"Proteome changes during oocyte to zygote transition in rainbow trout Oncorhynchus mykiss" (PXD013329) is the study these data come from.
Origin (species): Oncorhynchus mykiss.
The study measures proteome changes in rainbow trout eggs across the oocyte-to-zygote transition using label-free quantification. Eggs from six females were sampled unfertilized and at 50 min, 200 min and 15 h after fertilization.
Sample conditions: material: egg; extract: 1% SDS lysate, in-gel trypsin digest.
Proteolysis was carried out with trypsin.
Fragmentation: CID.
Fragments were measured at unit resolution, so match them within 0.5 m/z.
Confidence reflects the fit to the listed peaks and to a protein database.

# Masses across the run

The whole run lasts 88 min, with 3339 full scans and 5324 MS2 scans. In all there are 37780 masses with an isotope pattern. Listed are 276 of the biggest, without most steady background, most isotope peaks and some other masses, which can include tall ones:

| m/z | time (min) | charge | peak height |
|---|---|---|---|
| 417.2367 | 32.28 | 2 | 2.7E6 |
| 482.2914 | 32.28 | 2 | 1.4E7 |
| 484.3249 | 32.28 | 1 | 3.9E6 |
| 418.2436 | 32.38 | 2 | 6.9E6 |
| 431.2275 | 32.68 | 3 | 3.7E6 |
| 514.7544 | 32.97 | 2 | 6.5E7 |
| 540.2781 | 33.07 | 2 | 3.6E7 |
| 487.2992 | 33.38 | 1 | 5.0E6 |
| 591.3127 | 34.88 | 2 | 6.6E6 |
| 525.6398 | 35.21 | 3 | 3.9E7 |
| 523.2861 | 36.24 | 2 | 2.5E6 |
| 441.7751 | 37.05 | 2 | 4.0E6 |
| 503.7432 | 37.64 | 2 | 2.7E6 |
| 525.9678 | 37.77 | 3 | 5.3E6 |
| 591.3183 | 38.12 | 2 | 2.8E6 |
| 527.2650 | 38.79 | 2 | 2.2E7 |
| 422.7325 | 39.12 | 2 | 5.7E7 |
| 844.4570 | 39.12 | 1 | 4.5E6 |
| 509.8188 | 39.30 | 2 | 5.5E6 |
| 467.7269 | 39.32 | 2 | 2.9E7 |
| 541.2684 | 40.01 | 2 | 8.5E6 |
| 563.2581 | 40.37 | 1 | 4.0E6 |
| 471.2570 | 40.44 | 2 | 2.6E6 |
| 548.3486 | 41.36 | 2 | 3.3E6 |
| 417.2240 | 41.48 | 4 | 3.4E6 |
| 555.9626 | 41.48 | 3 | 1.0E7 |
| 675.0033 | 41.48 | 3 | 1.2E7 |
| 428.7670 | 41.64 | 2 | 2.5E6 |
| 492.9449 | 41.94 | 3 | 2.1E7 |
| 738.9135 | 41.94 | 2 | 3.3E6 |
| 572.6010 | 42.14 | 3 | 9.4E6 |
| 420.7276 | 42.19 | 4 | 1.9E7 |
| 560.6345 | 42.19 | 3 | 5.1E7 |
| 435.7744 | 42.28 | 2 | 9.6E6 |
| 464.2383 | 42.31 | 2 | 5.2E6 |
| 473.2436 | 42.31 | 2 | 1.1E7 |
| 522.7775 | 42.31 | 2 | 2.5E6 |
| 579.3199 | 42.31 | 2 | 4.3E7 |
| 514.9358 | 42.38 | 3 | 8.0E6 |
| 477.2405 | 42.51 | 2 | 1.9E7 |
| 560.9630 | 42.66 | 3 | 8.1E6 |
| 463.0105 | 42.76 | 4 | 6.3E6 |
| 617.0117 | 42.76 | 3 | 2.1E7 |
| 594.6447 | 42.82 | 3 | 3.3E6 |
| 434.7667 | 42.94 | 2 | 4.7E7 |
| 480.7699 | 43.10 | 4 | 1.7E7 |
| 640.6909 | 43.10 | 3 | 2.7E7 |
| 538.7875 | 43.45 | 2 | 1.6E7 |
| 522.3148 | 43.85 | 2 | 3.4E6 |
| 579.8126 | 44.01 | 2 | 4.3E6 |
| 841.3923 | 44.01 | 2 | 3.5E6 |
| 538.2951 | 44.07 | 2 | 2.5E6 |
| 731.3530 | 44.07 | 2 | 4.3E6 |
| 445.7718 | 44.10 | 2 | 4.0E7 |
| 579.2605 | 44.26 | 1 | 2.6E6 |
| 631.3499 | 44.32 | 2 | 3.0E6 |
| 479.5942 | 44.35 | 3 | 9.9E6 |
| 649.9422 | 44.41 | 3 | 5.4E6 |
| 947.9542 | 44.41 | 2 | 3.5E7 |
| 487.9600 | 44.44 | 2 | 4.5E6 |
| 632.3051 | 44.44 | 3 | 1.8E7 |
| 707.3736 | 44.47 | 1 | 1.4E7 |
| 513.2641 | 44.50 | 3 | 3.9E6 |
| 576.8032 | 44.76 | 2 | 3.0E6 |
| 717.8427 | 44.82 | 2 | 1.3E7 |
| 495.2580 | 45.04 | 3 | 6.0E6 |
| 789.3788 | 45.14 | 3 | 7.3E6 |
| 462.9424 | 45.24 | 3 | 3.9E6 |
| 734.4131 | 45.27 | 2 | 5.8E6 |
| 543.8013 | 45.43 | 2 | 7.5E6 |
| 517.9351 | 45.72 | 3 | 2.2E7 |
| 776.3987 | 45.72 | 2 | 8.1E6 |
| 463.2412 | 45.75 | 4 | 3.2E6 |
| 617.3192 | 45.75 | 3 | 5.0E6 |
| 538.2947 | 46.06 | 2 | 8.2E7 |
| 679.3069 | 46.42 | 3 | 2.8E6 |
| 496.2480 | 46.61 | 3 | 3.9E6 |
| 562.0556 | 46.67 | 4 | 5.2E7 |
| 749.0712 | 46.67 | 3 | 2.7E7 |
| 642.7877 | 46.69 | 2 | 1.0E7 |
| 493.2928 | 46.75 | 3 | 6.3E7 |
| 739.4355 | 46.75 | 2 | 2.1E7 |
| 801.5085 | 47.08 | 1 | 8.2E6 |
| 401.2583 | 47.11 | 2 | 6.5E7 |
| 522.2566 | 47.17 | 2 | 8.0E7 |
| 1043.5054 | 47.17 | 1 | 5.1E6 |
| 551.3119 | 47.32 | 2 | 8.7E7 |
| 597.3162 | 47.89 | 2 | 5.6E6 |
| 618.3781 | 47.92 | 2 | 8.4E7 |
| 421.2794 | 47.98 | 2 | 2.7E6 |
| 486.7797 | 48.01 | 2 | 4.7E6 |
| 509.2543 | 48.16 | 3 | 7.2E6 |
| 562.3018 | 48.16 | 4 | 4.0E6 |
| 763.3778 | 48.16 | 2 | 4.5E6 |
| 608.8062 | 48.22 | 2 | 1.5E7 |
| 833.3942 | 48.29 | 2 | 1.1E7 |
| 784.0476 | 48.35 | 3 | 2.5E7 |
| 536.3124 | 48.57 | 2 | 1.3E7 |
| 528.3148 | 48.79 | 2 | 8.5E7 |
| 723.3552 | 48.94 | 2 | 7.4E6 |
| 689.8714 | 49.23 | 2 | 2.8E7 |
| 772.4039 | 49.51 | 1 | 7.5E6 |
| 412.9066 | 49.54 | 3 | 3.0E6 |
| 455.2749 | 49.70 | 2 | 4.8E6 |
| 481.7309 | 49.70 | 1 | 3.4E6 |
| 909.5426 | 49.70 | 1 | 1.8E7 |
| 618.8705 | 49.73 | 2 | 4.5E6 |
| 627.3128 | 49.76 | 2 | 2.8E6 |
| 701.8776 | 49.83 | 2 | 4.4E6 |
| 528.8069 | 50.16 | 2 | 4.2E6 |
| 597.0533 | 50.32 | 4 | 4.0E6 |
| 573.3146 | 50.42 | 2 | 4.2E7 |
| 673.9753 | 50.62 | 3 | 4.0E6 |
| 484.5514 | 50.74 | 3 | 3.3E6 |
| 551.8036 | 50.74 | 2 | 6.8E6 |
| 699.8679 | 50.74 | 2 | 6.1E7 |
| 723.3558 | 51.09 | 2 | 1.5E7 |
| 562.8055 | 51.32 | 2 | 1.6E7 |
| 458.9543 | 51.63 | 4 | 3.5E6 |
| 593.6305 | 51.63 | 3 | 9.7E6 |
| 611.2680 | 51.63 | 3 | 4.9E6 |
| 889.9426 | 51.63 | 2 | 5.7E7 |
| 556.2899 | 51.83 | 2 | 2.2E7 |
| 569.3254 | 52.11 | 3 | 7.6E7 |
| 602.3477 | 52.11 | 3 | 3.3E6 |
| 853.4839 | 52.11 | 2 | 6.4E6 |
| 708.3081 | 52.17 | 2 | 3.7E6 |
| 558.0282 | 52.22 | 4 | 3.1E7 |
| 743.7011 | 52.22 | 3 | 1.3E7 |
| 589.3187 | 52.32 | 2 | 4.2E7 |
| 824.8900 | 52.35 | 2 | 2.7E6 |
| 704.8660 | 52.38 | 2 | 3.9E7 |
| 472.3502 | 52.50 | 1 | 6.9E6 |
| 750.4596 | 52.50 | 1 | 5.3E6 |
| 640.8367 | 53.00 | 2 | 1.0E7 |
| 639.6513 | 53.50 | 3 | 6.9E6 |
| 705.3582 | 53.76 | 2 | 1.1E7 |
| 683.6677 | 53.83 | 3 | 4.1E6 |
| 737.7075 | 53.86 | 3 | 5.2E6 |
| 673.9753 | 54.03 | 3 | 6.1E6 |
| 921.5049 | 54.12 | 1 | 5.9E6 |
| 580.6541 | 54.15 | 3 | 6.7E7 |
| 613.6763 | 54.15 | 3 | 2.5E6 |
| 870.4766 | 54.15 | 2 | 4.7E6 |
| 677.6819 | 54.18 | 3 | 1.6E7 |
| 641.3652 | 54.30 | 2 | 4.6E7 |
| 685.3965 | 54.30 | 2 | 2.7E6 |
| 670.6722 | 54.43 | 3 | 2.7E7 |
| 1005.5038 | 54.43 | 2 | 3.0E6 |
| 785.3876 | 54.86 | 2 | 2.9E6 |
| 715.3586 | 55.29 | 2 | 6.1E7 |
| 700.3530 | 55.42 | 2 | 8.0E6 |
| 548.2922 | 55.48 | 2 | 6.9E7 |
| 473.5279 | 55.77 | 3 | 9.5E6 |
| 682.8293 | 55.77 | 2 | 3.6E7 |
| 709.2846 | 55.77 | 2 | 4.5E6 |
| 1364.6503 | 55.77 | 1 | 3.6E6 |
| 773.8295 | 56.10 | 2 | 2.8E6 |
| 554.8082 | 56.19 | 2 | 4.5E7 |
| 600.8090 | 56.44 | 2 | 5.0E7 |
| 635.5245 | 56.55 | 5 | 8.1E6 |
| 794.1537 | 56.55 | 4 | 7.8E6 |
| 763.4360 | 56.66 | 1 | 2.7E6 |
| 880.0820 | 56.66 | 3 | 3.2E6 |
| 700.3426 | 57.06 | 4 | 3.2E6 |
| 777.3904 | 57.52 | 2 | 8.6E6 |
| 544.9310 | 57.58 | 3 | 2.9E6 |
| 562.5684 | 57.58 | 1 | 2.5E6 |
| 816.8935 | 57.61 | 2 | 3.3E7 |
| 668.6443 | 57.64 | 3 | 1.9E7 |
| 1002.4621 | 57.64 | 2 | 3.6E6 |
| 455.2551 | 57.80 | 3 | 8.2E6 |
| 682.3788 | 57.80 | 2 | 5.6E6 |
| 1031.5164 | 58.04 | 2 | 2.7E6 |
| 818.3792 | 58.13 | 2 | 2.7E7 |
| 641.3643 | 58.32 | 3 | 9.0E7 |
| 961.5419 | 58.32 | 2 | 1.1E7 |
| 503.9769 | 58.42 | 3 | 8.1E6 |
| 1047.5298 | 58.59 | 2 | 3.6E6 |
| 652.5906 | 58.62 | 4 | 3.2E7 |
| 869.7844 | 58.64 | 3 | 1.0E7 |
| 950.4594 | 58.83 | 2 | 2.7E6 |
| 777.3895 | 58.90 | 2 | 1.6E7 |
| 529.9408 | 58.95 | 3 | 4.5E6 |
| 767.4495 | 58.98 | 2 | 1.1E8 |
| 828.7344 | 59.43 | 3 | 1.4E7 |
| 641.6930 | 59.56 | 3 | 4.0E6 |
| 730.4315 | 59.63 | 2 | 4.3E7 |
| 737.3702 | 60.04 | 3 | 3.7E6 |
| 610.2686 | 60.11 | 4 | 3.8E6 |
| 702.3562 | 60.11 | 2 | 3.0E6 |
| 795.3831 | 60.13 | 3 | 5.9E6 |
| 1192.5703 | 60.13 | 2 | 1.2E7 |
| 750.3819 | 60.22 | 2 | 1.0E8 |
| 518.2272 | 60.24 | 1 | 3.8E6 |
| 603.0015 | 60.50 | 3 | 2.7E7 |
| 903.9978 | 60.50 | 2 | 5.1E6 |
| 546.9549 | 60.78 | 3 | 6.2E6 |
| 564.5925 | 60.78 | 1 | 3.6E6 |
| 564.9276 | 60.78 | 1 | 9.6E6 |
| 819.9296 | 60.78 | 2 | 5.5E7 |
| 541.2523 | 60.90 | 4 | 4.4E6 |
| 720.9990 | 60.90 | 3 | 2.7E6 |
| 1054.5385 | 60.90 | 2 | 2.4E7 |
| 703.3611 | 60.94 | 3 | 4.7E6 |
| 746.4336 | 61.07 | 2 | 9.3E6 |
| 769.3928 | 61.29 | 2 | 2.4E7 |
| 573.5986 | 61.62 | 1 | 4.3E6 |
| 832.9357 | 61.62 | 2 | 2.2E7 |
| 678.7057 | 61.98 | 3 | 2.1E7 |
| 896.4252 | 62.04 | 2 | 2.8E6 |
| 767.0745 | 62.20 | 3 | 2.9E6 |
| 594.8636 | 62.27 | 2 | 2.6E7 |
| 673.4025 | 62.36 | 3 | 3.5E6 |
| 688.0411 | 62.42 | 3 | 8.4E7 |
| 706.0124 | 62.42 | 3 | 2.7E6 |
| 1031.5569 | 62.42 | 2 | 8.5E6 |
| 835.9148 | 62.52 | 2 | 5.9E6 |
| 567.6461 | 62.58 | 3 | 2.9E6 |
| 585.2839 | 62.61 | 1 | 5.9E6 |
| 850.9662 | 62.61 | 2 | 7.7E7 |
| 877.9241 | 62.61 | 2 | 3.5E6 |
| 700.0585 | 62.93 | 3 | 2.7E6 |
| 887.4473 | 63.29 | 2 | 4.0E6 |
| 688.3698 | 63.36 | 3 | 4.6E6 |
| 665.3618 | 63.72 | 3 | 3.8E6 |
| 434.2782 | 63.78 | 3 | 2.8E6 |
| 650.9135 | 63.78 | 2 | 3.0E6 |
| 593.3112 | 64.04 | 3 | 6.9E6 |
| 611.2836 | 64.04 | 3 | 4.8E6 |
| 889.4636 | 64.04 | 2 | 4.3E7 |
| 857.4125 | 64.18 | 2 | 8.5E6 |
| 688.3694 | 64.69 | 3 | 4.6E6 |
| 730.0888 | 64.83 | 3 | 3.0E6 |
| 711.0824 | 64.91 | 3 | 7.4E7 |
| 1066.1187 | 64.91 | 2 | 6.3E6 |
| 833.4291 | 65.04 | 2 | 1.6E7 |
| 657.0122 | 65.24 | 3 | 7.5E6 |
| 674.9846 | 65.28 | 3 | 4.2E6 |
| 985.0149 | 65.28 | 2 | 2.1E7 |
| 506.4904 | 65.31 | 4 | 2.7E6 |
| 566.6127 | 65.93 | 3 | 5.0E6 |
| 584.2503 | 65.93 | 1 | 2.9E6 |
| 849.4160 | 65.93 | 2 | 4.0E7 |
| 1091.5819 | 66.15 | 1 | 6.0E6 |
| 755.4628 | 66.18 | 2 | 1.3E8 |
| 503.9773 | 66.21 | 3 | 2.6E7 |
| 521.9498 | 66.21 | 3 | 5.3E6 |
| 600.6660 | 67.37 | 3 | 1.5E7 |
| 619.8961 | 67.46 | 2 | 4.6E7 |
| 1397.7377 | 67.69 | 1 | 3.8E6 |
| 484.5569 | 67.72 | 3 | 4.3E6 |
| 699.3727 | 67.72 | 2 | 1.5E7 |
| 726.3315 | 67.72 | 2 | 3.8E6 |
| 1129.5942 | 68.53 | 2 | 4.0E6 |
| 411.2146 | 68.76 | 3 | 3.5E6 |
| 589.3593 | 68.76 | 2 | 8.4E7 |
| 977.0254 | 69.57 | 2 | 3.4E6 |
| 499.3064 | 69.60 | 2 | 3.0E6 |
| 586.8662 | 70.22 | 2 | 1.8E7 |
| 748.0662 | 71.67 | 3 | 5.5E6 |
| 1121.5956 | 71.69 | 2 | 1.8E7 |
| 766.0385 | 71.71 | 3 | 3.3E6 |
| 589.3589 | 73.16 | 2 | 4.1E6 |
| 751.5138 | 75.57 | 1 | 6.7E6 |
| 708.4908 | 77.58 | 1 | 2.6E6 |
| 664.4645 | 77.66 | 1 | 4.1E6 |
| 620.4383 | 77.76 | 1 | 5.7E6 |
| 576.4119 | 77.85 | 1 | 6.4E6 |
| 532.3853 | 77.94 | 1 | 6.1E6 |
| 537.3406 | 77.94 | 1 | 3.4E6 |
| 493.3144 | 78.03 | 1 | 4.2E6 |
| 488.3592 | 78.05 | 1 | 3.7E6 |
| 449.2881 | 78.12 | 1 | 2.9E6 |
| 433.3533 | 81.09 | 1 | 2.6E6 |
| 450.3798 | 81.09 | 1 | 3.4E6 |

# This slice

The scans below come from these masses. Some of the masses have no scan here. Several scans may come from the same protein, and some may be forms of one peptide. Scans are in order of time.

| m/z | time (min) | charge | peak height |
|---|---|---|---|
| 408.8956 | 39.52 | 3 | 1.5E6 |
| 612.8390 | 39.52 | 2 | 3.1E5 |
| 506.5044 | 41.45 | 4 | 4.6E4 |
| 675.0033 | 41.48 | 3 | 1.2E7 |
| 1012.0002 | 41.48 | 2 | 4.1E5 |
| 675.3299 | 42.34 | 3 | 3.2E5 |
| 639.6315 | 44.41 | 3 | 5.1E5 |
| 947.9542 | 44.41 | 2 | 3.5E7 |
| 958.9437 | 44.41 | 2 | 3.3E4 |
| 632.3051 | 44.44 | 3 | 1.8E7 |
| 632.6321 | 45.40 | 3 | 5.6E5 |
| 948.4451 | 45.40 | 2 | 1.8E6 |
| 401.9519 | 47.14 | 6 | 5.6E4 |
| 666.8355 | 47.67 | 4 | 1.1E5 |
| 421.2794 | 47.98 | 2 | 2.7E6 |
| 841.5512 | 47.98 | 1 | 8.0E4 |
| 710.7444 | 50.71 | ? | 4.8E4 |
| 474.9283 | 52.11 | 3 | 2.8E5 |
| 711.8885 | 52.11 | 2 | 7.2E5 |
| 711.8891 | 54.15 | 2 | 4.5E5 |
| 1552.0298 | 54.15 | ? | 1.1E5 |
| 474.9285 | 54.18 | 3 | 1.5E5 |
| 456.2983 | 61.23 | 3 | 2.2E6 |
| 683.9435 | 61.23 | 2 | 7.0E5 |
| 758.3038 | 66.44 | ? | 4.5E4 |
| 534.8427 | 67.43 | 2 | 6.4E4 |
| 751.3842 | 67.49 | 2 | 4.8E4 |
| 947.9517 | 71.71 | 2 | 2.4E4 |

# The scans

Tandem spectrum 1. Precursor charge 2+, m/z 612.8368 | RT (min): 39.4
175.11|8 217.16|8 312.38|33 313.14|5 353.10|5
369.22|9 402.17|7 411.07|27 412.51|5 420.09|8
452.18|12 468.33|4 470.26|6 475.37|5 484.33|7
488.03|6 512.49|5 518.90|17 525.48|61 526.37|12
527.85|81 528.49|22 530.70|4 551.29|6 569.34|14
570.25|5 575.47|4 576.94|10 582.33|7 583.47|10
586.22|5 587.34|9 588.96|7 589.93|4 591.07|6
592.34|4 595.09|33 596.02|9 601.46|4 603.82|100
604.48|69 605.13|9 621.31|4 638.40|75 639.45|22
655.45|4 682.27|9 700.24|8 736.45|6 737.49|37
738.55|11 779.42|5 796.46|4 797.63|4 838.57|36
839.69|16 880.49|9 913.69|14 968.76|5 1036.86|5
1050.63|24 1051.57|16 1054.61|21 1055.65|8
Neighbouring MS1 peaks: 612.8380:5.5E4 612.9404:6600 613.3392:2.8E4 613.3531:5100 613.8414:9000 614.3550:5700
Fragment assignments:
| m/z | ion |
|---|---|
| 175.11 | y1 |
| 312.38 | y2 |
| 369.22 | b4-H2O |
| 470.26 | b5-H2O |
| 484.33 | y8++ |
| 518.90 | y9-H2O++ |
| 525.48 | y4 |
| 526.37 | y4 isotope |
| 527.85 | y9++ |
| 569.34 | b6-H2O |
| 570.25 | b6-H2O isotope |
| 587.34 | b6 |
| 603.82 | p-H2O++ |
| 621.31 | y5-NH3 |
| 638.40 | y5 |
| 639.45 | y5 isotope |
| 737.49 | y6 |
| 738.55 | y6 isotope |
| 796.46 | b8-H2O |
| 838.57 | y7 |
| 839.69 | y7 isotope |
| 913.69 | b9 |
| 1050.63 | b10 |
| 1051.57 | b10 isotope |
| 1054.61 | y9 |
| 1055.65 | y9 isotope |
Candidates:
* AVSETVLNVHR 0.99

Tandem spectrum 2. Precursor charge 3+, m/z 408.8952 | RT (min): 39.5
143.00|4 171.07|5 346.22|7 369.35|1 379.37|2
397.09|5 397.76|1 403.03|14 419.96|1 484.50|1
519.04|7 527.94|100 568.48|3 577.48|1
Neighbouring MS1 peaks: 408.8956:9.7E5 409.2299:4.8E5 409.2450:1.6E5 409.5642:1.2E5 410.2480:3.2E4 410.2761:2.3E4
Fragment assignments:
| m/z | ion |
|---|---|
| 143.00 | a2 |
| 171.07 | b2 |
| 403.03 | p-H2O+++ |
| 527.94 | y9++ |
| 568.48 | y10-H2O++ |
Candidates:
* AVSETVLNVHR 0.99

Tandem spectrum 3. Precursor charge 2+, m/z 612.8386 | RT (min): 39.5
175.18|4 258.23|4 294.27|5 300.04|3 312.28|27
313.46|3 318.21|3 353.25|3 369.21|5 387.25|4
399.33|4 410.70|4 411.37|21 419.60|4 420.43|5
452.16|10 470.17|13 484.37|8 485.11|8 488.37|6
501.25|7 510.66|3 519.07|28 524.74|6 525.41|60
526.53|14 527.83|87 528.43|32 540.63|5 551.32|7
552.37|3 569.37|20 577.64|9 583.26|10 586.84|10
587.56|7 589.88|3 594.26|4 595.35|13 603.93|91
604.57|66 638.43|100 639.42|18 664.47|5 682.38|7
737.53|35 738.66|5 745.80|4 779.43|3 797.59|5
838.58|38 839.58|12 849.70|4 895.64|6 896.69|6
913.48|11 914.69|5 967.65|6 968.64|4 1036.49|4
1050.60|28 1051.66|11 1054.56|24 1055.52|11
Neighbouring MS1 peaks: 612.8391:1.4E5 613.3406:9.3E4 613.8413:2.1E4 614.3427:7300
Same precursor as scan 1 and at about the same time. The peaks in common include scan 1's y2, y4, y5, y6, y7, y8++, y9 and y9++.
Fragment assignments:
| m/z | ion |
|---|---|
| 175.18 | y1 |
| 258.23 | b3 |
| 294.27 | y2-H2O |
| 312.28 | y2 |
| 369.21 | b4-H2O |
| 387.25 | b4 |
| 411.37 | y3 |
| 484.37 | y8++ |
| 488.37 | b5 |
| 519.07 | y9-H2O++ |
| 525.41 | y4 |
| 526.53 | y4 isotope |
| 527.83 | y9++ |
| 569.37 | b6-H2O |
| 577.64 | y10++ |
| 603.93 | p-H2O++ |
| 638.43 | y5 |
| 639.42 | y5 isotope |
| 682.38 | b7-H2O |
| 737.53 | y6 |
| 738.66 | y6 isotope |
| 838.58 | y7 |
| 839.58 | y7 isotope |
| 895.64 | b9-H2O |
| 913.48 | b9 |
| 967.65 | y8 |
| 968.64 | y8 isotope |
| 1050.60 | b10 |
| 1051.66 | b10 isotope |
| 1054.56 | y9 |
| 1055.52 | y9 isotope |
Candidates:
* AVSETVLNVHR 0.99

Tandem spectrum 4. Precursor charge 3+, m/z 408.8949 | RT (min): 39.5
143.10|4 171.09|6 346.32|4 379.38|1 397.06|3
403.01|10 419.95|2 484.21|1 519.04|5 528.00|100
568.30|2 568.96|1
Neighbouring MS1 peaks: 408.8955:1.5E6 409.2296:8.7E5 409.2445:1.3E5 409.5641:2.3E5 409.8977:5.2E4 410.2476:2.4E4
Fragment assignments:
| m/z | ion |
|---|---|
| 143.10 | a2 |
| 171.09 | b2 |
| 403.01 | p-H2O+++ |
| 419.95 | y7++ |
| 528.00 | y9++ |
| 568.30 | y10-H2O++ |
Candidates:
* AVSETVLNVHR 0.80

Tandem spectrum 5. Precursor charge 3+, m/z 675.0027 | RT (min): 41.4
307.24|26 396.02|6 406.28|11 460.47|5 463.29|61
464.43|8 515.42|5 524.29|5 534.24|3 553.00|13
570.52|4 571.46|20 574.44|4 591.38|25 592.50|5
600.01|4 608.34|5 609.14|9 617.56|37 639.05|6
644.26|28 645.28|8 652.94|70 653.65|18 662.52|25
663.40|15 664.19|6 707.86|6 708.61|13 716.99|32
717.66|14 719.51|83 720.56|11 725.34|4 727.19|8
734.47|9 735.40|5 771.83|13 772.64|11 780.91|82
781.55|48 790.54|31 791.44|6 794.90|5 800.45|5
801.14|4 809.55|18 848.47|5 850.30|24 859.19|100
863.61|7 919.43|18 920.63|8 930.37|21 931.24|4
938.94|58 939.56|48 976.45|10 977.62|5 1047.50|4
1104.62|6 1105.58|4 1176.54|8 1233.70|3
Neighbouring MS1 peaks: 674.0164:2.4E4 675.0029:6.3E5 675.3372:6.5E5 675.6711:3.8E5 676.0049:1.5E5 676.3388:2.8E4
Fragment assignments:
| m/z | ion |
|---|---|
| 307.24 | y2 |
| 396.02 | y8++ |
| 406.28 | y3 |
| 460.47 | y9++ |
| 463.29 | y4 |
| 464.43 | y4 isotope |
| 515.42 | y10-H2O++ |
| 524.29 | y10++ |
| 553.00 | b9++ |
| 571.46 | b5 |
| 574.44 | y5-NH3 |
| 591.38 | y5 |
| 592.50 | y5 isotope |
| 617.56 | b10++ |
| 652.94 | b11++ |
| 662.52 | y6 |
| 716.99 | b13++ |
| 719.51 | y7 |
| 720.56 | y7 isotope |
| 727.19 | y13++ |
| 734.47 | b6 |
| 735.40 | b6 isotope |
| 780.91 | b14++ |
| 790.54 | y8 |
| 791.44 | y8 isotope |
| 800.45 | b15-H2O++ |
| 809.55 | b15++ |
| 859.19 | b16++ |
| 863.61 | b7 |
| 919.43 | y9 |
| 920.63 | y9 isotope |
| 938.94 | b17++ |
| 1047.50 | y10 |
| 1104.62 | b9 |
| 1105.58 | b9 isotope |
| 1233.70 | b10 |
Candidates:
* KTQNVYELQEAGAQGVC[Carbamidomethyl]K 0.99

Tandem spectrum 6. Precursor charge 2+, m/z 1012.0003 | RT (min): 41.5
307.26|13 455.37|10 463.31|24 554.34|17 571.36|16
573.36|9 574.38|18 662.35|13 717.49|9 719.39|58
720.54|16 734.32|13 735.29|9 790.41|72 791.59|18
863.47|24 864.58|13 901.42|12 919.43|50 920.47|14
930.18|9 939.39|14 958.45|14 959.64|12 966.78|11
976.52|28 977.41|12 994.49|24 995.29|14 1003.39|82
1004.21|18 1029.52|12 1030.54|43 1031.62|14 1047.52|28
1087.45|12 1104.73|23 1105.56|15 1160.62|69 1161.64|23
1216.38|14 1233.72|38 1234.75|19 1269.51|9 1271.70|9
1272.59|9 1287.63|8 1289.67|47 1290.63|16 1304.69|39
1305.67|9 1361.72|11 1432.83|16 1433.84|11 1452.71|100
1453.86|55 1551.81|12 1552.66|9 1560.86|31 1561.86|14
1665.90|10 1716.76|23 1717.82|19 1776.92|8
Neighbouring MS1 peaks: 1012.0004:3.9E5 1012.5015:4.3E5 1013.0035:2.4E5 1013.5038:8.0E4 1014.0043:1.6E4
Same neutral mass as scan 5, at another charge and at about the same time. The peaks in common include scan 5's b10, y2, y4, y6, y7, y8, y9 and y10.
Fragment assignments:
| m/z | ion |
|---|---|
| 307.26 | y2 |
| 455.37 | b4-NH3 |
| 463.31 | y4 |
| 554.34 | b5-NH3 |
| 571.36 | b5 |
| 573.36 | y5-H2O |
| 574.38 | y5-NH3 |
| 662.35 | y6 |
| 719.39 | y7 |
| 720.54 | y7 isotope |
| 734.32 | b6 |
| 790.41 | y8 |
| 791.59 | y8 isotope |
| 863.47 | b7 |
| 864.58 | b7 isotope |
| 901.42 | y9-H2O |
| 919.43 | y9 |
| 920.47 | y9 isotope |
| 958.45 | b8-H2O |
| 976.52 | b8 |
| 977.41 | b8 isotope |
| 1003.39 | p-H2O++ |
| 1029.52 | y10-H2O |
| 1030.54 | y10-NH3 |
| 1031.62 | y10-NH3 isotope |
| 1047.52 | y10 |
| 1104.73 | b9 |
| 1105.56 | b9 isotope |
| 1160.62 | y11 |
| 1161.64 | y11 isotope |
| 1233.72 | b10 |
| 1234.75 | b10 isotope |
| 1271.70 | y12-H2O |
| 1287.63 | b11-NH3 |
| 1289.67 | y12 |
| 1290.63 | y12 isotope |
| 1304.69 | b11 |
| 1305.67 | b11 isotope |
| 1361.72 | b12 |
| 1432.83 | b13 |
| 1433.84 | b13 isotope |
| 1452.71 | y13 |
| 1453.86 | y13 isotope |
| 1551.81 | y14 |
| 1552.66 | y14 isotope |
| 1560.86 | b14 |
| 1561.86 | b14 isotope |
| 1665.90 | y15 |
| 1716.76 | b16 |
| 1717.82 | b16 isotope |
| 1776.92 | y16-NH3 |
Candidates:
* KTQNVYELQEAGAQGVC[Carbamidomethyl]K 0.99

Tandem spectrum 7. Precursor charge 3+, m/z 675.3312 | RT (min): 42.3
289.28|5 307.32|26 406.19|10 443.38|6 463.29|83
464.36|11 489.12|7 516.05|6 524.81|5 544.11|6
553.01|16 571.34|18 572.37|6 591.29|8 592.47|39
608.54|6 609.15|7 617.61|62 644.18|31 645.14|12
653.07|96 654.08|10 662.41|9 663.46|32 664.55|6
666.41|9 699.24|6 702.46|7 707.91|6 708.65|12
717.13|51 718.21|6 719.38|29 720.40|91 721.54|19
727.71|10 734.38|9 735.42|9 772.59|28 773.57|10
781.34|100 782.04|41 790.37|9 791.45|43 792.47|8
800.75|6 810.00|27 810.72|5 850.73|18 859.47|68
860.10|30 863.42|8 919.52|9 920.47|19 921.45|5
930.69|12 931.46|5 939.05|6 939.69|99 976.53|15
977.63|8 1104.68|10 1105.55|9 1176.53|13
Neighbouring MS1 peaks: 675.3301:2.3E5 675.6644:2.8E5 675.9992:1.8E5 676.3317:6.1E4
Against scan 5, this peptide measures about 0.99 Da heavier. Recurring here: scan 5's b11++, b13++, b14++, b15++, b16++, y2, y3 and y4.
Fragment assignments:
| m/z | ion |
|---|---|
| 289.28 | y2-H2O |
| 307.32 | y2 |
| 406.19 | y3 |
| 463.29 | y4 |
| 464.36 | y4 isotope |
| 524.81 | y10++ |
| 553.01 | b9++ |
| 571.34 | b5 |
| 592.47 | y5 |
| 608.54 | b10-H2O++ |
| 617.61 | b10++ |
| 653.07 | b11++ |
| 663.46 | y6 |
| 664.55 | y6 isotope |
| 702.46 | y7-H2O |
| 707.91 | b13-H2O++ |
| 717.13 | b13++ |
| 720.40 | y7 |
| 721.54 | y7 isotope |
| 727.71 | y13++ |
| 734.38 | b6 |
| 772.59 | b14-H2O++ |
| 781.34 | b14++ |
| 791.45 | y8 |
| 792.47 | y8 isotope |
| 810.00 | b15++ |
| 850.73 | b16-H2O++ |
| 859.47 | b16++ |
| 863.42 | b7 |
| 920.47 | y9 |
| 921.45 | y9 isotope |
| 930.69 | b17-H2O++ |
| 939.69 | b17++ |
| 976.53 | b8 |
| 977.63 | b8 isotope |
| 1104.68 | b9 |
Candidates:
* KTQNVYELQEAGAQ[Deamidated]GVC[Carbamidomethyl]K 0.95

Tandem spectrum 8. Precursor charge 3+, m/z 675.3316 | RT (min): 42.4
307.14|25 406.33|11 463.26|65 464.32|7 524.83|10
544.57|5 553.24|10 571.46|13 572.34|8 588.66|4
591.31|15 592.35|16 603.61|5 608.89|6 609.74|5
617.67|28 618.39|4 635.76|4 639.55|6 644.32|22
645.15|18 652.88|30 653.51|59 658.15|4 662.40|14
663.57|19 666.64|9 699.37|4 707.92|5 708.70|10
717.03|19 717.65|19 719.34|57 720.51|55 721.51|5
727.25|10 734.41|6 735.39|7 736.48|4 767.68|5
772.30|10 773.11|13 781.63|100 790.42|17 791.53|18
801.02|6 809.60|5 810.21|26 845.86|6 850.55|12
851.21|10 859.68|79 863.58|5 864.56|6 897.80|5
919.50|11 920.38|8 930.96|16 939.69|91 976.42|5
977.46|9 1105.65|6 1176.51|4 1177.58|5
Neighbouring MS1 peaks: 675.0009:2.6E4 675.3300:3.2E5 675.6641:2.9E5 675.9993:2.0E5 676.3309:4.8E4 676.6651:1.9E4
Same precursor as scan 7 and at about the same time. A modification may sit on another residue here, which would move the fragments between the two sites. Recurring here: scan 7's b15++, b16++, b17++, y2, y3, y4, y10++ and y13++.
Fragment assignments:
| m/z | ion |
|---|---|
| 307.14 | y2 |
| 406.33 | y3 |
| 463.26 | y4 |
| 464.32 | y4 isotope |
| 524.83 | y10++ |
| 553.24 | b9++ or b5-H2O |
| 571.46 | b5 |
| 591.31 | y5 |
| 608.89 | b10-H2O++ |
| 617.67 | b10++ |
| 644.32 | y6-H2O or b11-H2O++ |
| 653.51 | b11++ |
| 662.40 | y6 |
| 717.65 | b13++ |
| 719.34 | y7 |
| 727.25 | y13++ |
| 734.41 | b6 |
| 772.30 | y8-H2O or b14-H2O++ |
| 781.63 | b14++ |
| 790.42 | y8 |
| 801.02 | b15-H2O++ |
| 810.21 | b15++ |
| 850.55 | b16-H2O++ |
| 859.68 | b16++ |
| 863.58 | b7 |
| 919.50 | y9 |
| 939.69 | b17++ |
| 976.42 | b8 |
| 1105.65 | b9 |
Candidates:
* KTQNVYELQ[Deamidated]EAGAQGVC[Carbamidomethyl]K 0.80
* KTQN[Deamidated]VYELQEAGAQGVC[Carbamidomethyl]K 0.10
* KTQ[Deamidated]NVYELQEAGAQGVC[Carbamidomethyl]K 0.10
Same sequence; the site is what is uncertain.

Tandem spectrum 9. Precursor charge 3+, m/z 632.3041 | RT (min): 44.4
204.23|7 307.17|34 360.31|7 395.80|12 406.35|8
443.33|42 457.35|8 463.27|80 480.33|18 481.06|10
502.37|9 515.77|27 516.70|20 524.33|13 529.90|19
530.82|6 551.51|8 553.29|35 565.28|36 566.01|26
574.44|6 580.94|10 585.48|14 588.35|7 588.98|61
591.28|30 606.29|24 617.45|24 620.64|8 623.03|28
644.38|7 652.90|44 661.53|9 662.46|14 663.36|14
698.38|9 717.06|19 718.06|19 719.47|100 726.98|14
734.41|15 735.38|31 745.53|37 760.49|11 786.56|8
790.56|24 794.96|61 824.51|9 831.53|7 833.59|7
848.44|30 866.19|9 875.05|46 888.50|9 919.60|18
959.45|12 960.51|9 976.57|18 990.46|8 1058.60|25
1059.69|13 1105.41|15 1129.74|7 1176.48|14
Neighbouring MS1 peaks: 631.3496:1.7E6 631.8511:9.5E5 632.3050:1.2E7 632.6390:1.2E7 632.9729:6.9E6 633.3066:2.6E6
Compared with scan 6, this peptide measures about 128.10 Da lighter. The peaks in common include that scan's y2, y4, y6, y7, y8 and y9. Moved by the same mass: scan 6's b5 to 443.33 (b4 here), b6 to 606.29 (b5 here), b7 to 735.38 (b6 here), b8 to 848.44 (b7 here), b9 to 976.57 (b8 here).
Fragment assignments:
| m/z | ion |
|---|---|
| 307.17 | y2 |
| 360.31 | y7++ |
| 395.80 | y8++ |
| 406.35 | y3 |
| 443.33 | b4 |
| 463.27 | y4 |
| 524.33 | y10++ |
| 553.29 | b9++ |
| 574.44 | y5-NH3 |
| 580.94 | y11++ |
| 588.35 | b5-H2O |
| 588.98 | b10++ |
| 591.28 | y5 |
| 606.29 | b5 |
| 617.45 | b11++ |
| 652.90 | b12++ |
| 662.46 | y6 |
| 717.06 | b13++ |
| 719.47 | y7 |
| 726.98 | y13++ |
| 735.38 | b6 |
| 745.53 | b14++ |
| 790.56 | y8 |
| 794.96 | b15++ |
| 824.51 | y15-H2O++ |
| 831.53 | b7-NH3 |
| 833.59 | y15++ |
| 848.44 | b7 |
| 875.05 | b16++ |
| 888.50 | y16-H2O++ |
| 919.60 | y9 |
| 959.45 | b8-NH3 |
| 960.51 | b8-NH3 isotope |
| 976.57 | b8 |
| 1105.41 | b9 |
| 1176.48 | b10 |
Candidates:
* TQNVYELQEAGAQGVC[Carbamidomethyl]K 0.99

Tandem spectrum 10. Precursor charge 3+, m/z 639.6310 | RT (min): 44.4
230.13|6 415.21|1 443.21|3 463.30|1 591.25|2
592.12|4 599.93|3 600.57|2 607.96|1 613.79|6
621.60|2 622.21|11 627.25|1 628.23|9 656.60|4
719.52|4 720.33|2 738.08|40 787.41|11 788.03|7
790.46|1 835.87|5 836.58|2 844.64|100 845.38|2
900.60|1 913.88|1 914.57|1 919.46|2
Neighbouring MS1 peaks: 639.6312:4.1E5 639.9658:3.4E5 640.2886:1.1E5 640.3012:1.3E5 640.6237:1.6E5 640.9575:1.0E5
Compared with scan 9, this peptide measures about 21.98 Da heavier. Recurring here: scan 9's b4, y5, y7 and y8. Moved by the same mass, divided by the ion's charge: scan 9's b10++ to 599.93, b11++ to 628.23, y11++ to 592.12, y13++ to 738.08, y15++ to 844.64.
Fragment assignments:
| m/z | ion |
|---|---|
| 230.13 | b2 |
| 443.21 | b4 |
| 591.25 | y5 |
| 592.12 | y11++ |
| 599.93 | b10++ |
| 628.23 | b11++ |
| 656.60 | y12++ |
| 719.52 | y7 |
| 720.33 | y7 isotope |
| 738.08 | y13++ |
| 787.41 | y14++ |
| 790.46 | y8 |
| 844.64 | y15++ |
Candidates:
* TQNVYELQEAGAQGVC[Carbamidomethyl]K + a sodium ion in place of a proton (+21.982 Da) (site open) 0.90

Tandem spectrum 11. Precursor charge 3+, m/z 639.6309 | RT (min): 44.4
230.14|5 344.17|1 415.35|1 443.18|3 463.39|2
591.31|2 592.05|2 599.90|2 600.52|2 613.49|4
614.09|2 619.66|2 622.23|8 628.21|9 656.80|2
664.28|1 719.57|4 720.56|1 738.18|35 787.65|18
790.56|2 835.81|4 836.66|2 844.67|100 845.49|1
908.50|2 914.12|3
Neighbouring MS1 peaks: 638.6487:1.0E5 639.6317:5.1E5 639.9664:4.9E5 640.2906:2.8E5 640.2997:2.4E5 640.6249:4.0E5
Same precursor as scan 10 and at about the same time. The peaks in common include that scan's b2, b4, b11++, y5, y12++, y13++, y14++ and y15++.
Fragment assignments:
| m/z | ion |
|---|---|
| 230.14 | b2 |
| 443.18 | b4 |
| 463.39 | y4 |
| 591.31 | y5 |
| 628.21 | b11++ |
| 656.80 | y12++ |
| 738.18 | y13++ |
| 787.65 | y14++ |
| 844.67 | y15++ |
Candidates:
* TQNVYELQEAGAQGVC[Carbamidomethyl]K and a sodium ion in place of a proton (+21.982 Da), position not fixed by the fragments 0.90

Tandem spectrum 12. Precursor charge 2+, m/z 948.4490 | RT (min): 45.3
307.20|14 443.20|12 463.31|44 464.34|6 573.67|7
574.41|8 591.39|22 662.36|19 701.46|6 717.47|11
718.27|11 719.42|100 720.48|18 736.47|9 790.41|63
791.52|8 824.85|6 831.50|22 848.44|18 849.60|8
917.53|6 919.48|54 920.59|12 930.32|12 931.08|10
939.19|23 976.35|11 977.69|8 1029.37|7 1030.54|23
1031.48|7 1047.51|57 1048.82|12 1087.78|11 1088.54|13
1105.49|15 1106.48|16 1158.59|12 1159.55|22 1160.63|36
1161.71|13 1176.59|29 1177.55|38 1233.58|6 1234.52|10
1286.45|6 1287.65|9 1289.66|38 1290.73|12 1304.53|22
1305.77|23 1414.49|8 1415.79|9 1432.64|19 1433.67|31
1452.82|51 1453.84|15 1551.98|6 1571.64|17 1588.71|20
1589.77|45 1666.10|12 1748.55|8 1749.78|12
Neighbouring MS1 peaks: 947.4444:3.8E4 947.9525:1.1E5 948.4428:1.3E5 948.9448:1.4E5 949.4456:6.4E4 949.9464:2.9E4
Fragment assignments:
| m/z | ion |
|---|---|
| 307.20 | y2 |
| 443.20 | b4 |
| 463.31 | y4 |
| 464.34 | y4 isotope |
| 574.41 | y5-NH3 |
| 591.39 | y5 |
| 662.36 | y6 |
| 701.46 | y7-H2O |
| 717.47 | b6-H2O |
| 718.27 | b6-NH3 |
| 719.42 | y7 |
| 720.48 | y7 isotope |
| 790.41 | y8 |
| 791.52 | y8 isotope |
| 831.50 | b7-NH3 |
| 848.44 | b7 |
| 849.60 | b7 isotope |
| 919.48 | y9 |
| 920.59 | y9 isotope |
| 939.19 | p-H2O++ |
| 1029.37 | y10-H2O |
| 1030.54 | y10-NH3 |
| 1031.48 | y10-NH3 isotope |
| 1047.51 | y10 |
| 1088.54 | b9-NH3 |
| 1105.49 | b9 |
| 1158.59 | b10-H2O |
| 1159.55 | b10-NH3 |
| 1160.63 | y11 |
| 1161.71 | y11 isotope |
| 1176.59 | b10 |
| 1233.58 | b11 |
| 1287.65 | b12-NH3 |
| 1289.66 | y12 |
| 1290.73 | y12 isotope |
| 1304.53 | b12 |
| 1432.64 | b13 |
| 1452.82 | y13 |
| 1453.84 | y13 isotope |
| 1551.98 | y14 |
| 1588.71 | b15 |
Candidates:
* TQNVYELQEAGAQGVC[Carbamidomethyl]K picked at isotope +1 0.90

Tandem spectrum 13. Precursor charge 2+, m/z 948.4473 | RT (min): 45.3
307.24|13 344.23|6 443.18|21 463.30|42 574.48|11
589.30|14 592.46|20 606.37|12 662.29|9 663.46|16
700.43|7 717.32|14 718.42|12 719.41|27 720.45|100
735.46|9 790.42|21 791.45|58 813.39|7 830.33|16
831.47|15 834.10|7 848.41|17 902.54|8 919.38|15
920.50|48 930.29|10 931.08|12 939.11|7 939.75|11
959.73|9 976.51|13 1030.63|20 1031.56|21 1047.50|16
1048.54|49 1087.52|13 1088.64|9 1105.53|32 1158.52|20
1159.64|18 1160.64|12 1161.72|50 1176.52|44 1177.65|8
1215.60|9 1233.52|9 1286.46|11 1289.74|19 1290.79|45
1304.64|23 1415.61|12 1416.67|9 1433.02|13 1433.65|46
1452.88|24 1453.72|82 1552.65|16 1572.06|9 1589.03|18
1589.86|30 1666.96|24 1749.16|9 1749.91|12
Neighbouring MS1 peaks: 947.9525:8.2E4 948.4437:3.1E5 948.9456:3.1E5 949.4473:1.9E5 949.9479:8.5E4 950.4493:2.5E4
Relative to scan 9, this peptide measures about 0.99 Da heavier. Shared peaks include that scan's b5, b6, b7, b8, b9, b10, y2 and y4.
Fragment assignments:
| m/z | ion |
|---|---|
| 307.24 | y2 |
| 344.23 | b3 |
| 443.18 | b4 |
| 463.30 | y4 |
| 574.48 | y5-H2O |
| 589.30 | b5-NH3 |
| 592.46 | y5 |
| 606.37 | b5 |
| 663.46 | y6 |
| 717.32 | b6-H2O |
| 720.45 | y7 |
| 735.46 | b6 |
| 791.45 | y8 |
| 830.33 | b7-H2O |
| 834.10 | y15++ |
| 848.41 | b7 |
| 902.54 | y9-H2O |
| 920.50 | y9 |
| 939.75 | p-H2O++ |
| 976.51 | b8 |
| 1030.63 | y10-H2O |
| 1031.56 | y10-NH3 |
| 1048.54 | y10 |
| 1087.52 | b9-H2O |
| 1088.64 | b9-H2O isotope |
| 1105.53 | b9 |
| 1158.52 | b10-H2O |
| 1161.72 | y11 |
| 1176.52 | b10 |
| 1177.65 | b10 isotope |
| 1215.60 | b11-H2O |
| 1233.52 | b11 |
| 1290.79 | y12 |
| 1304.64 | b12 |
| 1415.61 | b13-H2O |
| 1433.65 | b13 |
| 1453.72 | y13 |
| 1552.65 | y14 |
| 1589.86 | b15 |
| 1666.96 | y15 |
| 1749.91 | b16 |
Candidates:
* TQNVYELQEAGAQ[Deamidated]GVC[Carbamidomethyl]K 0.99

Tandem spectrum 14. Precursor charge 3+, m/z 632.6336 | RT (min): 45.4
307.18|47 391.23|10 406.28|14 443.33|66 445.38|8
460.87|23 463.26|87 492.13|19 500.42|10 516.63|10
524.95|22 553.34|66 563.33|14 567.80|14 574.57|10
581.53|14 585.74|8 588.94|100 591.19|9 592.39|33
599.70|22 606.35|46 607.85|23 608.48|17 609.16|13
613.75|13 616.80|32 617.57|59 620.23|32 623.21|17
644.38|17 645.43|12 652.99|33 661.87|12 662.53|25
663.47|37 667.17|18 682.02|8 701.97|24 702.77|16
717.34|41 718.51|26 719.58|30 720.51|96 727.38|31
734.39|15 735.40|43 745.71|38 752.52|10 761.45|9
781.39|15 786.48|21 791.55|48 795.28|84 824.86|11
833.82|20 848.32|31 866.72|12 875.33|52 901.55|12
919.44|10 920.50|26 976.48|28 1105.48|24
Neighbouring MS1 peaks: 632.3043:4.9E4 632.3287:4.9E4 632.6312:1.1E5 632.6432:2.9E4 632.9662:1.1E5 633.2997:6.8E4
Same neutral mass as scan 13, in a different charge state and at about the same time. Shared peaks include that scan's y2, y4, y5, y6, y7, y8, y9 and y15++.
Fragment assignments:
| m/z | ion |
|---|---|
| 307.18 | y2 |
| 406.28 | y3 |
| 443.33 | b4 |
| 460.87 | y9++ |
| 463.26 | y4 |
| 524.95 | y10++ |
| 553.34 | b9++ |
| 581.53 | y11++ |
| 588.94 | b10++ |
| 592.39 | y5 |
| 606.35 | b5 |
| 608.48 | b11-H2O++ |
| 617.57 | b11++ |
| 652.99 | b12++ |
| 663.47 | y6 |
| 717.34 | b13++ or b6-H2O |
| 720.51 | y7 |
| 727.38 | y13++ |
| 735.40 | b6 |
| 786.48 | b15-H2O++ |
| 791.55 | y8 |
| 795.28 | b15++ |
| 833.82 | y15++ |
| 875.33 | b16++ |
| 920.50 | y9 |
| 976.48 | b8 |
Candidates:
* TQNVYELQEAGAQ[Deamidated]GVC[Carbamidomethyl]K 0.98

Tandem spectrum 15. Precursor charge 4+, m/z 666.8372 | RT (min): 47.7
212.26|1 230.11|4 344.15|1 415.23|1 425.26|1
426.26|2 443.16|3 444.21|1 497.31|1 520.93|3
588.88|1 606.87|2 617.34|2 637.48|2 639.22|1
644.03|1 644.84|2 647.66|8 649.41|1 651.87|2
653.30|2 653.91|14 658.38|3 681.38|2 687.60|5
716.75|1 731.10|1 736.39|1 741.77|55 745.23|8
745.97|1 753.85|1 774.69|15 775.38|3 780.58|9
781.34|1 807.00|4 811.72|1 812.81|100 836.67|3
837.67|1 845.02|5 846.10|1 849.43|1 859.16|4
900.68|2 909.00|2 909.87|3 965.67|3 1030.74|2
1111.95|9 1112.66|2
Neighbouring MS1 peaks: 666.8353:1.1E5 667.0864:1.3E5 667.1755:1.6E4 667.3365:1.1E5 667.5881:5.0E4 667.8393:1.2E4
Against scan 9, the neutral mass is about 769.43 Da heavier. Shared peaks include that scan's b4. Shifted by that mass, divided by the ion's charge: that scan's y8++ to 780.58 (y14++ here), y10++ to 909.00 (y16++ here), y11++ to 965.67 (y17++ here), y13++ to 1111.95 (y19++ here).
Fragment assignments:
| m/z | ion |
|---|---|
| 230.11 | b2 |
| 443.16 | b4 |
| 444.21 | b4 isotope |
| 520.93 | y14+++ |
| 741.77 | y19+++ |
| 774.69 | y20+++ |
| 780.58 | y14++ |
| 812.81 | y21+++ |
| 845.02 | y15++ |
| 909.00 | y16++ |
| 965.67 | y17++ |
| 1111.95 | y19++ |
Candidates:
* TQNVYELQEAGAQGVC[Carbamidomethyl]KTHYVIR 0.90

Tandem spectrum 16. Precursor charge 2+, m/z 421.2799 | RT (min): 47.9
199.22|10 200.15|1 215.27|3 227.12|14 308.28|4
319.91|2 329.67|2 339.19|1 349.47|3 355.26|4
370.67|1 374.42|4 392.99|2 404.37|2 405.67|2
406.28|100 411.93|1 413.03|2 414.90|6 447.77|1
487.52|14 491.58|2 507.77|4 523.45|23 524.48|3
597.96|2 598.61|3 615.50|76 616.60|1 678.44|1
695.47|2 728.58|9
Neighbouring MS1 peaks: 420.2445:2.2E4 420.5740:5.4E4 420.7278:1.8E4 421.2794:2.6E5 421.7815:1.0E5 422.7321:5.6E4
Fragment assignments:
| m/z | ion |
|---|---|
| 199.22 | a2 |
| 227.12 | b2 |
| 308.28 | y5++ |
| 355.26 | b3 |
| 374.42 | y3 |
| 487.52 | y4 |
| 598.61 | y5-NH3 |
| 615.50 | y5 |
| 616.60 | y5 isotope |
| 728.58 | y6 |
Candidates:
* ILQLNIK 0.99

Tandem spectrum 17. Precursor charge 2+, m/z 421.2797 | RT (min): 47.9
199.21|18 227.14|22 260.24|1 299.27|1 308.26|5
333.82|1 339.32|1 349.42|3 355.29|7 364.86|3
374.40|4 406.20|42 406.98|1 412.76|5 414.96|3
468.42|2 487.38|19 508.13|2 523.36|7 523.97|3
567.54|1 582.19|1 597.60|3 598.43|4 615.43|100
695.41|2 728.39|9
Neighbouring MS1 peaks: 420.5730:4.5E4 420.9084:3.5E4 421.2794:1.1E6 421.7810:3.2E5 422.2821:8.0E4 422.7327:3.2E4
The same precursor as scan 16 and at about the same time. The peaks in common include that scan's b2, b3, y3, y4, y5, y5++ and y6.
Fragment assignments:
| m/z | ion |
|---|---|
| 199.21 | a2 |
| 227.14 | b2 |
| 260.24 | y2 |
| 308.26 | y5++ |
| 355.29 | b3 |
| 364.86 | y6++ |
| 374.40 | y3 |
| 468.42 | b4 |
| 487.38 | y4 |
| 598.43 | y5-NH3 |
| 615.43 | y5 |
| 728.39 | y6 |
Candidates:
* ILQLNIK 0.99

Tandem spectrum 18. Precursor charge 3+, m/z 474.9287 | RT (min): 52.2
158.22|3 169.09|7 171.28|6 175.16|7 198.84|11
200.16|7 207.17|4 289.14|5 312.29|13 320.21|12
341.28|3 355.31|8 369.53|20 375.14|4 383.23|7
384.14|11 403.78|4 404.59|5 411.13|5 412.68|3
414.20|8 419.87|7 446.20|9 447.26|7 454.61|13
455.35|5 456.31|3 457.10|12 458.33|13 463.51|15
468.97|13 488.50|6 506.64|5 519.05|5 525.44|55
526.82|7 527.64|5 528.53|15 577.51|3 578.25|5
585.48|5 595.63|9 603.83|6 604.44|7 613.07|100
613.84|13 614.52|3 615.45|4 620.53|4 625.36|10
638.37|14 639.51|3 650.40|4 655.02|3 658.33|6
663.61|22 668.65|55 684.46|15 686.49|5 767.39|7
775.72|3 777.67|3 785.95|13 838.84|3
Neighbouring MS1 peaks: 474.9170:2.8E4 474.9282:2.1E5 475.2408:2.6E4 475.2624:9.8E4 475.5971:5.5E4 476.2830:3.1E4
Against scan 3, this peptide measures about 198.10 Da heavier. Shared peaks include scan 3's y1, y2, y4, y5 and y10++. Shifted by that mass: scan 3's b4 to 585.48 (b6 here), b5 to 686.49 (b7 here).
Fragment assignments:
| m/z | ion |
|---|---|
| 171.28 | a2 |
| 175.16 | y1 |
| 312.29 | y2 |
| 369.53 | y6++ |
| 419.87 | y7++ |
| 468.97 | p-H2O+++ |
| 525.44 | y4 |
| 577.51 | y10++ |
| 585.48 | b6 |
| 613.07 | y11++ |
| 638.37 | y5 |
| 639.51 | y5 isotope |
| 663.61 | y12++ |
| 686.49 | b7 |
Candidates:
* PTAVSETVLNVHR 0.99

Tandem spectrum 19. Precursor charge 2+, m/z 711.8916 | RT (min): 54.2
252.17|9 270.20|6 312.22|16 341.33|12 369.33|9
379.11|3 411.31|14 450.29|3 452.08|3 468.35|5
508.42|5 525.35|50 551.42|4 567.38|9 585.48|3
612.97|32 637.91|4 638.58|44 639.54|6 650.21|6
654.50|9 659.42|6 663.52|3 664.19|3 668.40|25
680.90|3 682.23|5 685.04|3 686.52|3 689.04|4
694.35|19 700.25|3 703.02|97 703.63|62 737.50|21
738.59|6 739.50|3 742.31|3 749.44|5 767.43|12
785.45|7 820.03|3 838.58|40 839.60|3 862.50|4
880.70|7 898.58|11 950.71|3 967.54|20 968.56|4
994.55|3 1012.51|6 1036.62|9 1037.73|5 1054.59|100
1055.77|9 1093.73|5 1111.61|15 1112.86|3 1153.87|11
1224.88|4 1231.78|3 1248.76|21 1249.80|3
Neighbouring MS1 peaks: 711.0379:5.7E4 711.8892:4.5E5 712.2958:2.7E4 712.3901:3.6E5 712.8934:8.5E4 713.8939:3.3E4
The same neutral mass as scan 18, at another charge, but 2 min later. Recurring here: scan 18's b6, b7, y2, y4, y5, y11++ and y12++.
Fragment assignments:
| m/z | ion |
|---|---|
| 252.17 | b3-H2O |
| 270.20 | b3 |
| 312.22 | y2 |
| 341.33 | a4 |
| 369.33 | b4 or y6++ |
| 411.31 | y3 |
| 508.42 | y4-NH3 |
| 525.35 | y4 |
| 567.38 | b6-H2O |
| 585.48 | b6 |
| 612.97 | y11++ |
| 638.58 | y5 |
| 639.54 | y5 isotope |
| 654.50 | y12-H2O++ |
| 663.52 | y12++ |
| 668.40 | b7-H2O |
| 686.52 | b7 |
| 703.02 | p-H2O++ |
| 737.50 | y6 |
| 738.59 | y6 isotope |
| 767.43 | b8-H2O |
| 785.45 | b8 |
| 838.58 | y7 |
| 839.60 | y7 isotope |
| 898.58 | b9 |
| 967.54 | y8 |
| 968.56 | y8 isotope |
| 994.55 | b10-H2O |
| 1012.51 | b10 |
| 1036.62 | y9-H2O |
| 1037.73 | y9-H2O isotope |
| 1054.59 | y9 |
| 1055.77 | y9 isotope |
| 1093.73 | b11-H2O |
| 1111.61 | b11 |
| 1153.87 | y10 |
| 1224.88 | y11 |
| 1231.78 | b12-NH3 |
| 1248.76 | b12 |
| 1249.80 | b12 isotope |
Candidates:
* PTAVSETVLNVHR 0.99

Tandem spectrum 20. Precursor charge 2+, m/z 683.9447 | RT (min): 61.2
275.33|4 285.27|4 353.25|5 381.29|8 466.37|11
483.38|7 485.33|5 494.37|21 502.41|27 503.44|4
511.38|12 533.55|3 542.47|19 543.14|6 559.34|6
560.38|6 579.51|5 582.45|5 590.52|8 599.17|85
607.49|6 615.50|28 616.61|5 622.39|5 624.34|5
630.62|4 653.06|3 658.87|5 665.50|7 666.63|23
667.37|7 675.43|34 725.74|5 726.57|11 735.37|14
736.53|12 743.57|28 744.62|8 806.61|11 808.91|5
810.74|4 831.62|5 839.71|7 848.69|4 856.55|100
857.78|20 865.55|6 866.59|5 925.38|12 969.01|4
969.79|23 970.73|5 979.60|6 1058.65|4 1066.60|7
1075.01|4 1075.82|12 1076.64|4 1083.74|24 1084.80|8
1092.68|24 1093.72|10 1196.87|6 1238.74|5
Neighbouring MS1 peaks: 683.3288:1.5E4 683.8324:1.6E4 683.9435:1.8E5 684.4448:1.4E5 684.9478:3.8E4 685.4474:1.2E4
Fragment assignments:
| m/z | ion |
|---|---|
| 275.33 | y2 |
| 381.29 | b4-NH3 |
| 483.38 | a5 |
| 494.37 | b5-NH3 |
| 502.41 | y4 |
| 503.44 | y4 isotope |
| 511.38 | b5 |
| 542.47 | y9++ |
| 599.17 | y10++ |
| 607.49 | b6-NH3 |
| 615.50 | y5 |
| 616.61 | y5 isotope |
| 624.34 | b6 |
| 675.43 | p-H2O++ |
| 726.57 | y6-NH3 |
| 743.57 | y6 |
| 744.62 | y6 isotope |
| 856.55 | y7 |
| 865.55 | b8 |
| 969.79 | y8 |
| 970.73 | y8 isotope |
| 979.60 | b9 |
| 1083.74 | y9 |
| 1084.80 | y9 isotope |
| 1092.68 | b10 |
| 1093.72 | b10 isotope |
| 1196.87 | y10 |
Candidates:
* GILNILQLNIKK 0.99

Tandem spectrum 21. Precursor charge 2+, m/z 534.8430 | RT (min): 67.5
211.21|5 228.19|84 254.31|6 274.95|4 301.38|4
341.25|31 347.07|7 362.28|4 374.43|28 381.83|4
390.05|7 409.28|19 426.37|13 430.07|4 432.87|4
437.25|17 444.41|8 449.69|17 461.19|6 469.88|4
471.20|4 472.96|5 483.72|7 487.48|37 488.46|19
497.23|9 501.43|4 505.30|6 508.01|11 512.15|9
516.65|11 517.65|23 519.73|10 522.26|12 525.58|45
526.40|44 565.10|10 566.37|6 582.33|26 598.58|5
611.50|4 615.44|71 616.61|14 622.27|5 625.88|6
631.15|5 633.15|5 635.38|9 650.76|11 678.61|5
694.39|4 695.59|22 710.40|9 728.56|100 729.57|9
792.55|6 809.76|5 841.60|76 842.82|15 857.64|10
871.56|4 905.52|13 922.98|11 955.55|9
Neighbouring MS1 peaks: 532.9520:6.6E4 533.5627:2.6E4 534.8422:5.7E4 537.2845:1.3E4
Against scan 16, this peptide measures about 227.13 Da heavier. The peaks in common include scan 16's y3, y4, y5 and y6. Moved by the same mass: that scan's b3 to 582.33 (b5 here).
Fragment assignments:
| m/z | ion |
|---|---|
| 211.21 | b2-NH3 |
| 228.19 | b2 |
| 341.25 | b3 |
| 374.43 | y3 |
| 426.37 | a4 |
| 437.25 | b4-NH3 |
| 487.48 | y4 |
| 525.58 | p-H2O++ |
| 582.33 | b5 |
| 615.44 | y5 |
| 616.61 | y5 isotope |
| 678.61 | b6-NH3 |
| 695.59 | b6 |
| 728.56 | y6 |
| 729.57 | y6 isotope |
| 792.55 | b7-NH3 |
| 841.60 | y7 |
| 905.52 | b8-NH3 |
| 955.55 | y8 |
Candidates:
* LNILQLNIK 0.99

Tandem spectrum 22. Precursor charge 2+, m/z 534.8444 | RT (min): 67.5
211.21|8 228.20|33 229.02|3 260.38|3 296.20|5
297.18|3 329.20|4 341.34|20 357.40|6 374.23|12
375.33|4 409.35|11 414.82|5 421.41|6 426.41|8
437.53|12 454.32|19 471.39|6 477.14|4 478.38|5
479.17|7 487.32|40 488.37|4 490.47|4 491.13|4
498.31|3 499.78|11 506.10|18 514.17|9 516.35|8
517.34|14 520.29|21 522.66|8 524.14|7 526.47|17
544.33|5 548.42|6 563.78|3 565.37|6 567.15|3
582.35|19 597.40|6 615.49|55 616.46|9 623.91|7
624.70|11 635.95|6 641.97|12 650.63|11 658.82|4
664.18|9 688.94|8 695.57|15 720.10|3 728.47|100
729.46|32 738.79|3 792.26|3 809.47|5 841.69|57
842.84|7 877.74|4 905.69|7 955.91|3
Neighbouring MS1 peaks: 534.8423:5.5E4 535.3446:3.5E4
Same precursor as scan 21 and at about the same time. Shared peaks include that scan's b3, b5, b6, y3, y4, y5, y6 and y7.
Fragment assignments:
| m/z | ion |
|---|---|
| 211.21 | b2-NH3 |
| 228.20 | b2 |
| 260.38 | y2 |
| 341.34 | b3 |
| 374.23 | y3 |
| 375.33 | y3 isotope |
| 421.41 | y7++ |
| 454.32 | b4 |
| 478.38 | y8++ |
| 487.32 | y4 |
| 488.37 | y4 isotope |
| 565.37 | b5-NH3 |
| 582.35 | b5 |
| 597.40 | y5-H2O |
| 615.49 | y5 |
| 616.46 | y5 isotope |
| 695.57 | b6 |
| 728.47 | y6 |
| 729.46 | y6 isotope |
| 809.47 | b7 |
| 841.69 | y7 |
| 842.84 | y7 isotope |
Candidates:
* LNILQLNIK 0.99

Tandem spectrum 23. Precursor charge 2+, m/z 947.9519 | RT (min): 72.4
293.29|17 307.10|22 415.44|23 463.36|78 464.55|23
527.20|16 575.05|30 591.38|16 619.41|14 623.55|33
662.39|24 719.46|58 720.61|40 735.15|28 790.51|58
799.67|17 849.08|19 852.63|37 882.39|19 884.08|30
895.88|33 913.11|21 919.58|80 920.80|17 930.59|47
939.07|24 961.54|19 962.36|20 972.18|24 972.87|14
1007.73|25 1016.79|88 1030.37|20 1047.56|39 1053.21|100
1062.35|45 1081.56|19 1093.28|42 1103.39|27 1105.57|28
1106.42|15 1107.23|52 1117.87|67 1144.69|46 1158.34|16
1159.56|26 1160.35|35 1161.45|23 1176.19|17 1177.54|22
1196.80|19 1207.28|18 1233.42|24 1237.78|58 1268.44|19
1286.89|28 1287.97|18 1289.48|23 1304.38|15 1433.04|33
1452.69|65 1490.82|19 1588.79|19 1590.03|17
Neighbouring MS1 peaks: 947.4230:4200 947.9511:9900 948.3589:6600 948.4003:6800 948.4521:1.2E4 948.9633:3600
The same neutral mass as scan 9, in a different charge state, but 28 min later. The peaks in common include that scan's b9, y2, y4, y5, y6, y7, y8 and y9.
Fragment assignments:
| m/z | ion |
|---|---|
| 307.10 | y2 |
| 415.44 | a4 |
| 463.36 | y4 |
| 464.55 | y4 isotope |
| 591.38 | y5 |
| 662.39 | y6 |
| 719.46 | y7 |
| 790.51 | y8 |
| 919.58 | y9 |
| 939.07 | p-H2O++ |
| 1047.56 | y10 |
| 1105.57 | b9 |
| 1106.42 | b9 isotope |
| 1159.56 | b10-NH3 |
| 1160.35 | y11 |
| 1161.45 | y11 isotope |
| 1233.42 | b11 |
| 1289.48 | y12 |
| 1452.69 | y13 |
| 1588.79 | b15 |
Candidates:
* TQNVYELQEAGAQGVC[Carbamidomethyl]K 0.99

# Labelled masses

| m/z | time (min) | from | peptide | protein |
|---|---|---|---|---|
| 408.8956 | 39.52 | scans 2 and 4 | AVSETVLNVHR | vtg1 |
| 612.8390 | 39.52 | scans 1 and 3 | AVSETVLNVHR | vtg1 |
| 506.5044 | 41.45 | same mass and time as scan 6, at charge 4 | KTQNVYELQEAGAQGVC[Carbamidomethyl]K | vtg1 |
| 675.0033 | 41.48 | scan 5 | KTQNVYELQEAGAQGVC[Carbamidomethyl]K | vtg1 |
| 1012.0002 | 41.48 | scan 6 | KTQNVYELQEAGAQGVC[Carbamidomethyl]K | vtg1 |
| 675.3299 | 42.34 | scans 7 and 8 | KTQNVYELQEAGAQ[Deamidated]GVC[Carbamidomethyl]K | vtg1 |
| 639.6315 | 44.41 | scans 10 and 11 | TQNVYELQEAGAQGVC[Carbamidomethyl]K with a sodium ion in place of a proton (+21.982 Da); the site is not settled | vtg1 |
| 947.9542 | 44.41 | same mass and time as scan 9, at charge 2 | TQNVYELQEAGAQGVC[Carbamidomethyl]K | vtg1 |
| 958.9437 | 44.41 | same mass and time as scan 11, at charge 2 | TQNVYELQEAGAQGVC[Carbamidomethyl]K with a sodium ion in place of a proton (+21.982 Da); the site is not settled | vtg1 |
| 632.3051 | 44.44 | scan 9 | TQNVYELQEAGAQGVC[Carbamidomethyl]K | vtg1 |
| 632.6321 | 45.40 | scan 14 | TQNVYELQEAGAQ[Deamidated]GVC[Carbamidomethyl]K | vtg1 |
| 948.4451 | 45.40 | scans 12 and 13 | TQNVYELQEAGAQ[Deamidated]GVC[Carbamidomethyl]K | vtg1 |
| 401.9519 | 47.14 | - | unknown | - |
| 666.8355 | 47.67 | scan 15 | TQNVYELQEAGAQGVC[Carbamidomethyl]KTHYVIR | vtg1 |
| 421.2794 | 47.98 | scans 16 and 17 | ILQLNIK | vtg1 |
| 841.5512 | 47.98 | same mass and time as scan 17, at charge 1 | ILQLNIK | vtg1 |
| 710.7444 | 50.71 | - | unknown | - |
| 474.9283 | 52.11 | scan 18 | PTAVSETVLNVHR | vtg1 |
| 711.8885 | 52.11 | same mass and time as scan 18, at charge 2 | PTAVSETVLNVHR | vtg1 |
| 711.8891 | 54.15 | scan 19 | PTAVSETVLNVHR | vtg1 |
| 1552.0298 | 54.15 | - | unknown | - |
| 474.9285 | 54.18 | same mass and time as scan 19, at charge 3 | PTAVSETVLNVHR | vtg1 |
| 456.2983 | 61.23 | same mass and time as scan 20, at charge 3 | GILNILQLNIKK | vtg1 |
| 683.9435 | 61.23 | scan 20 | GILNILQLNIKK | vtg1 |
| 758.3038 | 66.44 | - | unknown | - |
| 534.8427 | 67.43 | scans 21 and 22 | LNILQLNIK | vtg1 |
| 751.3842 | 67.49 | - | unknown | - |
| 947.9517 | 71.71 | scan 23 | TQNVYELQEAGAQGVC[Carbamidomethyl]K | vtg1 |

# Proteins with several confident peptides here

- Scans 1, 2, 3, 5, 6, 7, 8, 9, 10, 11, 12, 13, 14, 15, 16, 17, 18, 19, 20, 21, 22 and 23: 8 peptides of Vitellogenin (vtg1, Q92093). These scans cover residues 122-169 of its 1659 residues. Scan 4 may belong here too.